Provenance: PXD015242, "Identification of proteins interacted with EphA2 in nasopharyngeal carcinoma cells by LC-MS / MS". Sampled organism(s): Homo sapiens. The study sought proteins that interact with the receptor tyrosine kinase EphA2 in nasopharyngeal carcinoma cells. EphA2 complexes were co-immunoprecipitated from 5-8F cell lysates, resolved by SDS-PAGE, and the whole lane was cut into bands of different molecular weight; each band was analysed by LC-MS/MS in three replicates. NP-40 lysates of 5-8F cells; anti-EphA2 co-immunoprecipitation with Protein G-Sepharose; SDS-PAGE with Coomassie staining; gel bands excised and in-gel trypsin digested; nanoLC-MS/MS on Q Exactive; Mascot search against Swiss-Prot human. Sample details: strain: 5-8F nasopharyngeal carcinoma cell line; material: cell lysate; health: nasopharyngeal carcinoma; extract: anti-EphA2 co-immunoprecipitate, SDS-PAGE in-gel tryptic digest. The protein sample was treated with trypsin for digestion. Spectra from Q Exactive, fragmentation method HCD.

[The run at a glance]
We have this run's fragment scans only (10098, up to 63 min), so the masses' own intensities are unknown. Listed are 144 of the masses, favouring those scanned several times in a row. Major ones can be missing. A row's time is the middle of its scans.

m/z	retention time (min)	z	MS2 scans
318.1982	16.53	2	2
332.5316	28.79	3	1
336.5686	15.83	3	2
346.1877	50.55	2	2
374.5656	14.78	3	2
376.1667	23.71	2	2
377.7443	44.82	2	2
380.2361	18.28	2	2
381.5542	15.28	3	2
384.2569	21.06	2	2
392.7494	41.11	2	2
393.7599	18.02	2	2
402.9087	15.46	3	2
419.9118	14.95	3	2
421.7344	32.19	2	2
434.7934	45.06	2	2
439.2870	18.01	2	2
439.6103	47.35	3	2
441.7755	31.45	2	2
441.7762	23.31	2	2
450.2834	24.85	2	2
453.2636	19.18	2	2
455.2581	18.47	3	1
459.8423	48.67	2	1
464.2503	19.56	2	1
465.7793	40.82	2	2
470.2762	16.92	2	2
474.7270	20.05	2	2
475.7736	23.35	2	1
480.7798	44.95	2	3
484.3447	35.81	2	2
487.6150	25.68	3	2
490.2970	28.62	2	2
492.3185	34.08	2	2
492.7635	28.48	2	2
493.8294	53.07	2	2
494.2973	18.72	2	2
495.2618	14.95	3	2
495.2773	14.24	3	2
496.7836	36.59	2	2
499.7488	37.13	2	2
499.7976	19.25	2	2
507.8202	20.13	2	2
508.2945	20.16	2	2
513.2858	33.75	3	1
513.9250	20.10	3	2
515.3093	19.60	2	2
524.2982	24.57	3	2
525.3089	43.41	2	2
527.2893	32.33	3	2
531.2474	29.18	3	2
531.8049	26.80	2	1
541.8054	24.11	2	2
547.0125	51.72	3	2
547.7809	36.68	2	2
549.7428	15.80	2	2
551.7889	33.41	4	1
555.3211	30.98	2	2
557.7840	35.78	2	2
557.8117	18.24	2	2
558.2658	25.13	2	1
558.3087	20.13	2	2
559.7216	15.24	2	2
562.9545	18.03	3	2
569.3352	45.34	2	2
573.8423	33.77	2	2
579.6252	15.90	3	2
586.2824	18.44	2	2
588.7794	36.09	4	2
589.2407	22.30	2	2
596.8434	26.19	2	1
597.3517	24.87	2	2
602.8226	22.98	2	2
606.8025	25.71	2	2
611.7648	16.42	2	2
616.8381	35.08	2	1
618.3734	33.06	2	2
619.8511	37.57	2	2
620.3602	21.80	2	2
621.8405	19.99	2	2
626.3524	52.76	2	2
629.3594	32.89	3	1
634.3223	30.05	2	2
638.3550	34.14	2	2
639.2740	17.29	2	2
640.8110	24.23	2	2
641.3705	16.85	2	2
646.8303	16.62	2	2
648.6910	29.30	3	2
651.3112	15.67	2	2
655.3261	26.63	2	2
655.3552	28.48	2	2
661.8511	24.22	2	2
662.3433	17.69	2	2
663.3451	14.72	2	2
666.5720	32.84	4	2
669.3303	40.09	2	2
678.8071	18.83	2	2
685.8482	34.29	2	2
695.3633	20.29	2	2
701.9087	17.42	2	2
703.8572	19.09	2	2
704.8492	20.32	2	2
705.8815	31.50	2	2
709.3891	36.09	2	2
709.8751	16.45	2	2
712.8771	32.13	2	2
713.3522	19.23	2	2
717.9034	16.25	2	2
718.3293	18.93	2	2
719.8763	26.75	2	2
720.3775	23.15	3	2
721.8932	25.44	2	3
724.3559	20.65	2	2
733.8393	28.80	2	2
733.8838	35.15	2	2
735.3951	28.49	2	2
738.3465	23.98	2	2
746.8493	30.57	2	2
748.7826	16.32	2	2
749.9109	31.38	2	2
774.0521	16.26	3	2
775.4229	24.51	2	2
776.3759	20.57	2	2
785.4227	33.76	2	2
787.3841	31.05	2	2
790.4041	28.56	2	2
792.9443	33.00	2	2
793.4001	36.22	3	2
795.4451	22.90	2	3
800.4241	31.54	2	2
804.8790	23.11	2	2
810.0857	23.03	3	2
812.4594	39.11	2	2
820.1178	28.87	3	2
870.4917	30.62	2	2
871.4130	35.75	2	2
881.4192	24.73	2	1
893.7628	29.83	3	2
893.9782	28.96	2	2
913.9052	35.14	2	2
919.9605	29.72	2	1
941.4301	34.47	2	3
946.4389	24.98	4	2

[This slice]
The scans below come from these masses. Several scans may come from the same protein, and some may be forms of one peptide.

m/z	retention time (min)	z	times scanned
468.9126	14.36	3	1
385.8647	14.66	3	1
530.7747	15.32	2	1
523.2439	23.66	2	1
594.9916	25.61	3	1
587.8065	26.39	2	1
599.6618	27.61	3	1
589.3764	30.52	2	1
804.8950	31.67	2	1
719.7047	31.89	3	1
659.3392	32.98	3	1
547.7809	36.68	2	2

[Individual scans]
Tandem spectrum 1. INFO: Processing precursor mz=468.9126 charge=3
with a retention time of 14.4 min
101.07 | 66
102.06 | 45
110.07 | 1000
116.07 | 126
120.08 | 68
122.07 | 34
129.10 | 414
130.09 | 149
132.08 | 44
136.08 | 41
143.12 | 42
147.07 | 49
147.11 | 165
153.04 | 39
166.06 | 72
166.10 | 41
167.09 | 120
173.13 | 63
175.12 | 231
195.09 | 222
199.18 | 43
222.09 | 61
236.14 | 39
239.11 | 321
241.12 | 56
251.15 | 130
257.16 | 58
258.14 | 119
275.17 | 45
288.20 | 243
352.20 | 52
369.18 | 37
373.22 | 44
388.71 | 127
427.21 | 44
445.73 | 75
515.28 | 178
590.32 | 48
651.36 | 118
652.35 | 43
Proposed sequence: THLSLSHNPE[+14.0157]QK, probability 90%
Source protein: C-1-tetrahydrofolate synthase, cytoplasmic (MTHFD1, P11586)
Matched peaks: 101.07 = Q immonium, 110.07 = H immonium, 129.10 = y(1)-H2O, 130.09 = y(1)-NH3, 147.11 = y(1), 239.11 = b(2), 241.12 = PE[+14.0157] internal, 251.15 = HL internal, 257.16 = y(2)-H2O, 258.14 = y(4)^2, 275.17 = y(2), 352.20 = b(3), 388.71 = b(7)^2, 427.21 = y(7)^2, 445.73 = b(8)^2, 515.28 = y(4), 652.35 = y(11)^2

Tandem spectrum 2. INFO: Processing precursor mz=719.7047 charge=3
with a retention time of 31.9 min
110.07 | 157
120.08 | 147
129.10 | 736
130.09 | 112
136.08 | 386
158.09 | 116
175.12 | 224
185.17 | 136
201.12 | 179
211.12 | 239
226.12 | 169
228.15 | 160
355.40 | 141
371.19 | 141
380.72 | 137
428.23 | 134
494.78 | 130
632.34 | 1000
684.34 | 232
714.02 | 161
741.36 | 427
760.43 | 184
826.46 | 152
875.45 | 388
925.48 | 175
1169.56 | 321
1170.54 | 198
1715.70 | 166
Proposed sequence: ARPFPDGLAEDIDKGE[+14.0157]VSAR, probability 35%; else other, probability 65%
Source protein: Elongation factor 2 (EEF2, P13639), if the peptide is right
Matched peaks: 120.08 = F immonium, 158.09 = y(1)-NH3, 175.12 = y(1), 211.12 = b(2)-NH3, 228.15 = b(2), 371.19 = b(7)^2, 380.72 = y(7)^2, 494.78 = y(9)^2, 632.34 = y(6), 684.34 = b(6), 714.02 = p-NH3^3, 741.36 = b(7), 760.43 = y(7), 875.45 = y(8), 925.48 = b(9), 1169.56 = b(11)

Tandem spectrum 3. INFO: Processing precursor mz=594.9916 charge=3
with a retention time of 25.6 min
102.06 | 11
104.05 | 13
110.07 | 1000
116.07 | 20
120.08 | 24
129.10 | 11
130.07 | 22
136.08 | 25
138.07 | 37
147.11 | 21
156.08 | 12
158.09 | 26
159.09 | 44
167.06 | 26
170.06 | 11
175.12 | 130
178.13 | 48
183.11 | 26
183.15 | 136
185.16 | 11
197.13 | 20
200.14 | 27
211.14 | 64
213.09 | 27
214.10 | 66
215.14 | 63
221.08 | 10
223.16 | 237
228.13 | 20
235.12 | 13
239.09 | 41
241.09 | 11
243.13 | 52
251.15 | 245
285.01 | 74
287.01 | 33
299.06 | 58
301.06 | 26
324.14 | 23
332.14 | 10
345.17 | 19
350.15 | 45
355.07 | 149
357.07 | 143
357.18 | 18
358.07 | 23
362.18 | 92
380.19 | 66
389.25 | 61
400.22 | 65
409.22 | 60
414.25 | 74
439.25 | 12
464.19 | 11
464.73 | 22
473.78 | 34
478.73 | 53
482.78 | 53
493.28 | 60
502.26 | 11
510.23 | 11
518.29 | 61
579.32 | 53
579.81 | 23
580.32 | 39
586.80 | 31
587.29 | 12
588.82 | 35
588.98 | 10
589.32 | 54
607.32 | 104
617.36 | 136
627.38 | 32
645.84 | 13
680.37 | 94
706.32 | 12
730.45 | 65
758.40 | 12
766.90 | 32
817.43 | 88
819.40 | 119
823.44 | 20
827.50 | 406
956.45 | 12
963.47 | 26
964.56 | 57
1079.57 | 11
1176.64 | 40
Proposed sequence: HLEINPDHPIVETLR, probability 99%
Source protein: Heat shock protein HSP 90-beta (HSP90AB1, P08238)
Matched peaks: 102.06 = E immonium, 110.07 = H immonium, 158.09 = y(1)-NH3, 175.12 = y(1), 183.15 = PI-CO internal, 197.13 = TL-H2O internal, 200.14 = IN-CO internal, 211.14 = PI internal, 213.09 = PD internal, 215.14 = TL internal, 223.16 = a(2), 228.13 = IN internal, 235.12 = HP internal, 243.13 = LE internal, 251.15 = b(2), 350.15 = PDH internal, 357.18 = EIN internal, 362.18 = b(3)-H2O, 380.19 = b(3), 389.25 = y(3), 414.25 = y(7)^2, 464.19 = NPDH internal, 473.78 = y(8)-H2O^2, 478.73 = b(8)^2, 482.78 = y(8)^2, 493.28 = b(4), 518.29 = y(4), 579.32 = a(5), 579.81 = y(10)-H2O^2, 588.82 = y(10)^2, 588.98 = p-H2O^3, 607.32 = b(5), 617.36 = y(5), 645.84 = y(11)^2, 730.45 = y(6), 758.40 = y(13)-NH3^2, 766.90 = y(13)^2, 819.40 = b(7), 823.44 = y(14)^2, 827.50 = y(7), 956.45 = b(8), 964.56 = y(8), 1079.57 = y(9), 1176.64 = y(10)

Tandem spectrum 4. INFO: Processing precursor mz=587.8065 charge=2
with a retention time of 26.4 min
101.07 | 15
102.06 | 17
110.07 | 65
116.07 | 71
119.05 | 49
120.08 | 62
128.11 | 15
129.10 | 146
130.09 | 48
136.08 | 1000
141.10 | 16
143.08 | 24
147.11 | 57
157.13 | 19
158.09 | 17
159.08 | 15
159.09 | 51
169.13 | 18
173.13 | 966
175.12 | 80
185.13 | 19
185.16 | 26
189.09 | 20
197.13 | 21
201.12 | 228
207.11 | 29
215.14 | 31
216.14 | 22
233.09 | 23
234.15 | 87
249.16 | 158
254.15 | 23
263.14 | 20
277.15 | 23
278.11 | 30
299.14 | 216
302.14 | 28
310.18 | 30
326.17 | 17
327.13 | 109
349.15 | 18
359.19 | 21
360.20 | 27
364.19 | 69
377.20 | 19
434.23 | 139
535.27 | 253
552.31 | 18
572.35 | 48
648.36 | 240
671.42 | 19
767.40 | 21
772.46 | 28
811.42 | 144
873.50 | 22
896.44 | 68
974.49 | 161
Proposed sequence: SIYYITGE[+14.0157]SK, probability 90%
Source protein: Heat shock protein HSP 90-beta (HSP90AB1, P08238) (or a close relative)
Matched peaks: 129.10 = y(1)-H2O, 130.09 = y(1)-NH3, 136.08 = Y immonium, 147.11 = y(1), 159.08 = TG internal, 173.13 = a(2), 197.13 = IT-H2O internal, 201.12 = b(2), 215.14 = IT internal, 216.14 = y(2)-H2O, 234.15 = y(2), 249.16 = IY-CO internal, 277.15 = IY internal, 299.14 = YY-CO internal, 302.14 = TGE[+14.0157] internal, 327.13 = YY internal, 359.19 = y(3)-H2O, 364.19 = b(3), 377.20 = y(3), 434.23 = y(4), 535.27 = y(5), 648.36 = y(6), 811.42 = y(7), 974.49 = y(8)

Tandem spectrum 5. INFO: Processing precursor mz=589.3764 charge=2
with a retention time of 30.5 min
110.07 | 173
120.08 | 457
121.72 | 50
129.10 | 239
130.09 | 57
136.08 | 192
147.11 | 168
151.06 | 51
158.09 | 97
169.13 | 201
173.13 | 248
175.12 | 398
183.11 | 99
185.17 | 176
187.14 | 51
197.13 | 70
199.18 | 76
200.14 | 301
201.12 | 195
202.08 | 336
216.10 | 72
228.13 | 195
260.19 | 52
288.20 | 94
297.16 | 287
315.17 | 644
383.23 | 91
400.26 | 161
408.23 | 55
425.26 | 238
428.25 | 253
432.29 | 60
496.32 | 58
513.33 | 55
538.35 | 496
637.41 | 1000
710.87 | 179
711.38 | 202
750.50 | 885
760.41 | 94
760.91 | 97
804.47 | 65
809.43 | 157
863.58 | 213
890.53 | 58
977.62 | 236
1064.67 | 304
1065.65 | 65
Proposed sequence: ISNLIVLHLR, probability 99%
Source protein: DNA replication licensing factor MCM6 (MCM6, Q14566)
Matched peaks: 110.07 = H immonium, 158.09 = y(1)-NH3, 173.13 = a(2), 175.12 = y(1), 183.11 = b(2)-H2O, 200.14 = NL-CO internal, 201.12 = b(2), 202.08 = SN internal, 228.13 = NL internal, 288.20 = y(2), 297.16 = b(3)-H2O, 315.17 = b(3), 400.26 = a(4), 408.23 = y(3)-NH3, 425.26 = y(3), 428.25 = b(4), 432.29 = y(7)^2, 538.35 = y(4), 637.41 = y(5), 750.50 = y(6), 863.58 = y(7), 977.62 = y(8), 1064.67 = y(9)

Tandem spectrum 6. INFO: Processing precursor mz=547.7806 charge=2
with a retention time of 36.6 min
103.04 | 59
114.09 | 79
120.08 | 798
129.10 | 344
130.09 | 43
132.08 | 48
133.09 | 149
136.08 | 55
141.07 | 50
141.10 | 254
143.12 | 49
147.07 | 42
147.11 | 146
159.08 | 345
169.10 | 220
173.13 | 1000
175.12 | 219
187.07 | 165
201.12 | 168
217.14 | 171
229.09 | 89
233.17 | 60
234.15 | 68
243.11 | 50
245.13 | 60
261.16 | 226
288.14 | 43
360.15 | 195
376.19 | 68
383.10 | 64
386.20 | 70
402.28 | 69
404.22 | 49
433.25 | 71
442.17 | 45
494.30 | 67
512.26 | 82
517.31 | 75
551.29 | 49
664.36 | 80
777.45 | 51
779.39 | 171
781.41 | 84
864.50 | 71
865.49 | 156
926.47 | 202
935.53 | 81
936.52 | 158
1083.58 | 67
Proposed sequence: APFDLFE[+14.0157]NK, probability 90%
Source protein: Heat shock protein HSP 90-beta (HSP90AB1, P08238) (or a close relative)
Matched peaks: 120.08 = F immonium, 129.10 = y(1)-H2O, 130.09 = y(1)-NH3, 141.10 = a(2), 147.11 = y(1), 169.10 = b(2), 261.16 = y(2), 360.15 = PFD internal, 376.19 = FDL internal, 386.20 = y(3)-H2O, 404.22 = y(3), 512.26 = y(8)^2, 551.29 = y(4), 779.39 = y(6), 926.47 = y(7)

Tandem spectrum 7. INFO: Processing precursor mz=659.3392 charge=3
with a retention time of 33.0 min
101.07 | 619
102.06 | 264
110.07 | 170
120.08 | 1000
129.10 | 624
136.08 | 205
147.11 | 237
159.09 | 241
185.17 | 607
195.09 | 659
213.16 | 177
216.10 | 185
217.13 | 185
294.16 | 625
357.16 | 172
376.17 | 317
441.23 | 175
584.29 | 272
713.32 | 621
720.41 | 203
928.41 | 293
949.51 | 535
Proposed sequence: GHVFE[+14.0157]ESQVAGTPMFVVK, probability 80%; else GHVFEE[+14.0157]SQVAGTPMFVVK, probability 10%
Positional isomers that this scan does not fully resolve.
Source protein: Elongation factor 2 (EEF2, P13639)
Matched peaks for the first candidate: 101.07 = Q immonium, 102.06 = E immonium, 110.07 = H immonium, 120.08 = F immonium, 129.10 = y(1)-H2O, 147.11 = y(1), 195.09 = b(2), 216.10 = SQ internal, 294.16 = b(3), 357.16 = b(6)^2, 376.17 = PMF internal, 441.23 = b(4), 584.29 = b(5), 713.32 = b(6), 720.41 = y(6), 928.41 = b(8), 949.51 = y(9)

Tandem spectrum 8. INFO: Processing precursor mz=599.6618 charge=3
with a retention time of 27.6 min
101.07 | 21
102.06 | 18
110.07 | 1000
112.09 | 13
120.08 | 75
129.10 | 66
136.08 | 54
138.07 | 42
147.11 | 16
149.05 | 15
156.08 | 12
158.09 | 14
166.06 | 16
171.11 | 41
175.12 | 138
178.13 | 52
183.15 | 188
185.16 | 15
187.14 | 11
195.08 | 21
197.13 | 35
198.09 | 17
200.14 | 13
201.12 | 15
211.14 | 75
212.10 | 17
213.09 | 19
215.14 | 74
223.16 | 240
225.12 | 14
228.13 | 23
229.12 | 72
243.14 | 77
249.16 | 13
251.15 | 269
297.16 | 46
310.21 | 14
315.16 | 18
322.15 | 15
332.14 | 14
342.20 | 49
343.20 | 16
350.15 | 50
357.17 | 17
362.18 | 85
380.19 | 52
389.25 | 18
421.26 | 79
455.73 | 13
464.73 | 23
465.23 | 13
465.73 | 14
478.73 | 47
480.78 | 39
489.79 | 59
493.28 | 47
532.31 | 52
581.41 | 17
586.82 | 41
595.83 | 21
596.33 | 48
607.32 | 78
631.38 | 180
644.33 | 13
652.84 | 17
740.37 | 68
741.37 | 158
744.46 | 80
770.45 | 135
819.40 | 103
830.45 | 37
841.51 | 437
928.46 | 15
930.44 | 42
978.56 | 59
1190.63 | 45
Relative to scan 3, the neutral mass is about 14.01 Da heavier. The peaks in common include scan 3's b(2), b(3), b(4), b(5), b(7), b(8)^2, y(1) and y(3). Moved by the same mass, divided by the ion's charge: that scan's y(4) to 532.31, y(5) to 631.38, y(6) to 744.46, y(7) to 841.51, y(7)^2 to 421.26.
Proposed sequence: HLEINPDHPIVE[+14.0157]TLR, probability 90%
Source protein: Heat shock protein HSP 90-beta (HSP90AB1, P08238)
Matched peaks: 102.06 = E immonium, 110.07 = H immonium, 112.09 = R-NH3 immonium, 158.09 = y(1)-NH3, 175.12 = y(1), 183.15 = PI-CO internal, 187.14 = TL-CO internal, 197.13 = TL-H2O internal, 200.14 = IN-CO internal, 211.14 = PI internal, 212.10 = NP internal, 213.09 = PD internal, 215.14 = TL internal, 223.16 = a(2), 225.12 = LE-H2O internal, 228.13 = IN internal, 243.14 = LE internal, 251.15 = b(2), 310.21 = PIV internal, 350.15 = PDH internal, 357.17 = EIN internal, 362.18 = b(3)-H2O, 380.19 = b(3), 389.25 = y(3), 421.26 = y(7)^2, 478.73 = b(8)^2, 480.78 = y(8)-H2O^2, 489.79 = y(8)^2, 493.28 = b(4), 532.31 = y(4), 586.82 = y(10)-H2O^2, 595.83 = y(10)^2, 607.32 = b(5), 631.38 = y(5), 644.33 = y(11)-NH3^2, 652.84 = y(11)^2, 744.46 = y(6), 819.40 = b(7), 830.45 = y(14)^2, 841.51 = y(7), 978.56 = y(8)

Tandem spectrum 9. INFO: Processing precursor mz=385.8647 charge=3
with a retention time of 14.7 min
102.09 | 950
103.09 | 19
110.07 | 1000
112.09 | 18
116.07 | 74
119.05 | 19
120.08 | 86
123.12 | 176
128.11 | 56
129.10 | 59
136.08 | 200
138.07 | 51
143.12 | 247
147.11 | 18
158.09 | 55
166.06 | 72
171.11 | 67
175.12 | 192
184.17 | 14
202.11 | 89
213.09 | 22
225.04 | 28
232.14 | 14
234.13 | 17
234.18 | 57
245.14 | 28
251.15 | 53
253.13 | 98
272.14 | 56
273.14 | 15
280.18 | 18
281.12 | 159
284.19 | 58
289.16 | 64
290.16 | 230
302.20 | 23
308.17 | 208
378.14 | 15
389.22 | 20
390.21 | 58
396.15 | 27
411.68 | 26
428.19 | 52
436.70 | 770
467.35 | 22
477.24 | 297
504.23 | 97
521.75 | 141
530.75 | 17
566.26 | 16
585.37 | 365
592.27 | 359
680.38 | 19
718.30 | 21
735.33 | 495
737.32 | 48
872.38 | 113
Proposed sequence: LGIHE[+14.0157]DSTNR, probability 90%
Source protein: Heat shock protein HSP 90-beta (HSP90AB1, P08238)
Matched peaks: 110.07 = H immonium, 112.09 = R-NH3 immonium, 143.12 = a(2), 158.09 = y(1)-NH3, 171.11 = b(2), 175.12 = y(1), 251.15 = IH internal, 253.13 = HE[+14.0157]-CO internal, 272.14 = y(2)-NH3, 281.12 = HE[+14.0157] internal, 289.16 = y(2), 308.17 = GIH internal, 378.14 = HE[+14.0157]D-H2O internal, 390.21 = y(3), 396.15 = HE[+14.0157]D internal, 436.70 = y(7)^2, 477.24 = y(4), 521.75 = y(9)^2, 592.27 = y(5), 718.30 = y(6)-NH3, 735.33 = y(6), 872.38 = y(7)

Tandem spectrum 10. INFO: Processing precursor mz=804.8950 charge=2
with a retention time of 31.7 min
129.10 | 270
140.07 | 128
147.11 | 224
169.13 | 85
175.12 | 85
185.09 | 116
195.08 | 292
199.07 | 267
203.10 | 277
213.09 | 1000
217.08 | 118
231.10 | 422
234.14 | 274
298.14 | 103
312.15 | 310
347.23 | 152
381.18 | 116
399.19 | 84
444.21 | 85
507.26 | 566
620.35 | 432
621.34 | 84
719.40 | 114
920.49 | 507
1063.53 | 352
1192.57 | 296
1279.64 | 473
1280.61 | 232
Proposed sequence: ETVSEE[+14.0157]SNVLC[+57.0215]LSK, probability 85%; else other, probability 15%
Source protein: Elongation factor 2 (EEF2, P13639)
Matched peaks: 129.10 = y(1)-H2O, 147.11 = y(1), 199.07 = SE-H2O internal, 203.10 = a(2), 213.09 = b(2)-H2O, 217.08 = SE internal, 231.10 = b(2), 234.14 = y(2), 312.15 = b(3)-H2O, 347.23 = y(3), 399.19 = b(4)-H2O, 444.21 = E[+14.0157]SNV internal, 507.26 = y(4), 620.35 = y(5), 719.40 = y(6), 920.49 = y(8), 1063.53 = y(9), 1192.57 = y(10), 1279.64 = y(11)

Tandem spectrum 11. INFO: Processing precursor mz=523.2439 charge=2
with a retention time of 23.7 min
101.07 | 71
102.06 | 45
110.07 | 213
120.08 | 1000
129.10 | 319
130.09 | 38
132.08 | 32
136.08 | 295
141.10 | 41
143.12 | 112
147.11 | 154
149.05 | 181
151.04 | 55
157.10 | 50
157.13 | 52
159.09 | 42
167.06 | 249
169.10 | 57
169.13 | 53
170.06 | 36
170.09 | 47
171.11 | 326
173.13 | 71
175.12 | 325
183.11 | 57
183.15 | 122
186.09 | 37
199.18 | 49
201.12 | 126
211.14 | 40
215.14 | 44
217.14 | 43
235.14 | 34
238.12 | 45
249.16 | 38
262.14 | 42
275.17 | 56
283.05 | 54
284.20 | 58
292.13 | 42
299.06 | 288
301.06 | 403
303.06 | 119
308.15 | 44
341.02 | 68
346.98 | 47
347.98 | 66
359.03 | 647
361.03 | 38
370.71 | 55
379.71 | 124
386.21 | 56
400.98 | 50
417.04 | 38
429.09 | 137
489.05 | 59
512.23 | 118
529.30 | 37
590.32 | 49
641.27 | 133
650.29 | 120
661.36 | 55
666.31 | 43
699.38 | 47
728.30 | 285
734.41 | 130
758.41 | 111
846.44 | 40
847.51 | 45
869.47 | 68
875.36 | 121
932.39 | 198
Proposed sequence: LGFSEYC[+71.0371]R, probability 75%; else other, probability 25%
Source protein: DNA replication licensing factor MCM6 (MCM6, Q14566), if the peptide is right
Matched peaks: 102.06 = E immonium, 120.08 = F immonium, 136.08 = Y immonium, 143.12 = a(2), 171.11 = b(2), 175.12 = y(1), 292.13 = GFS internal, 512.23 = y(3), 641.27 = y(4), 728.30 = y(5), 875.36 = y(6), 932.39 = y(7)

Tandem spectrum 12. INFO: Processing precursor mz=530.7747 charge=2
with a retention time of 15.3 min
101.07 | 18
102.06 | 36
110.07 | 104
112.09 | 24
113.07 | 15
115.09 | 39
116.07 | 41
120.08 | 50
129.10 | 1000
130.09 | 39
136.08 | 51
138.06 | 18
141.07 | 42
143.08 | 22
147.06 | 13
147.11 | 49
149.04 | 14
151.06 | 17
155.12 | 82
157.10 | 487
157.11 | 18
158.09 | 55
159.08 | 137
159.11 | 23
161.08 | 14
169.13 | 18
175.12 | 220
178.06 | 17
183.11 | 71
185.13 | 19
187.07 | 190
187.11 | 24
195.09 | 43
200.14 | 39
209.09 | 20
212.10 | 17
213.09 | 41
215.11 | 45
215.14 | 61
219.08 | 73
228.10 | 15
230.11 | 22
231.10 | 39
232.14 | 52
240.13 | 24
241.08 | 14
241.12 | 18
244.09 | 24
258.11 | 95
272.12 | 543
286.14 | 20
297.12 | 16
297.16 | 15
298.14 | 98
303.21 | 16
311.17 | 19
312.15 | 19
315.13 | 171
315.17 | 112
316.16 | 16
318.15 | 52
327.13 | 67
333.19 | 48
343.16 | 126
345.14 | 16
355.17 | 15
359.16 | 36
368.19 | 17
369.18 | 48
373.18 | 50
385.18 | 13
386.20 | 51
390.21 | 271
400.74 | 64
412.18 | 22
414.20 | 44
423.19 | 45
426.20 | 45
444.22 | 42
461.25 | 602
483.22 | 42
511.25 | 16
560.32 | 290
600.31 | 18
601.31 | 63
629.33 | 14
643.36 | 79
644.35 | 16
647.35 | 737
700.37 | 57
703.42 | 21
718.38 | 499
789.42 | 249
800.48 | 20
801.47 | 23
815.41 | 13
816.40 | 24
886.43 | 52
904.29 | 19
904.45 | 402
Proposed sequence: QVDADTKAGR, probability 85%; else other, probability 15%
Source protein: Isoform 2 of SWI/SNF complex subunit SMARCC2 (SMARCC2, Q8TAQ2-2)
Matched peaks: 101.07 = a(1), 112.09 = R-NH3 immonium, 157.11 = y(1)-H2O, 158.09 = y(1)-NH3, 175.12 = y(1), 200.14 = a(2), 215.11 = y(2)-NH3, 232.14 = y(2), 286.14 = VDA internal, 315.17 = a(3), 343.16 = b(3), 386.20 = a(4), 414.20 = b(4), 629.33 = y(6)-H2O, 647.35 = y(6), 700.37 = y(7)-H2O, 718.38 = y(7), 886.43 = b(9)

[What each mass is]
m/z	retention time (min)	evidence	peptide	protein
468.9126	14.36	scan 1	THLSLSHNPE[+14.0157]QK	MTHFD1
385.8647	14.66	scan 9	LGIHE[+14.0157]DSTNR	HSP90AB1
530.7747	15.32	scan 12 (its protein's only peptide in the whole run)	QVDADTKAGR	SMARCC2 (rests on one peptide)
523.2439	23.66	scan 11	LGFSEYC[+71.0371]R (uncertain)	MCM6, if the peptide is right
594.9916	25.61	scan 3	HLEINPDHPIVETLR	HSP90AB1
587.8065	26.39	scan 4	SIYYITGE[+14.0157]SK	HSP90AB1 (or a close relative)
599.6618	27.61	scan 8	HLEINPDHPIVE[+14.0157]TLR	HSP90AB1
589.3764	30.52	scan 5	ISNLIVLHLR	MCM6
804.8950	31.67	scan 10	ETVSEE[+14.0157]SNVLC[+57.0215]LSK	EEF2
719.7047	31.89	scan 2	ARPFPDGLAEDIDKGE[+14.0157]VSAR (only a guess)	EEF2, if the peptide is right
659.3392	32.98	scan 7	GHVFE[+14.0157]ESQVAGTPMFVVK (site uncertain)	EEF2
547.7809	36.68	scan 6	APFDLFE[+14.0157]NK	HSP90AB1 (or a close relative)

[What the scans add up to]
- Scans 3, 4, 6, 8 and 9: 4 peptides of Heat shock protein HSP 90-beta (HSP90AB1, P08238). These scans cover residues 339-347, 439-448, 482-491 and 625-639 of its 724 residues. 2 of the peptides could also come from a close relative.
- Scans 7 and 10: 2 peptides of Elongation factor 2 (EEF2, P13639). These scans cover residues 581-594 and 768-785 of its 858 residues. Scan 2 may belong here too.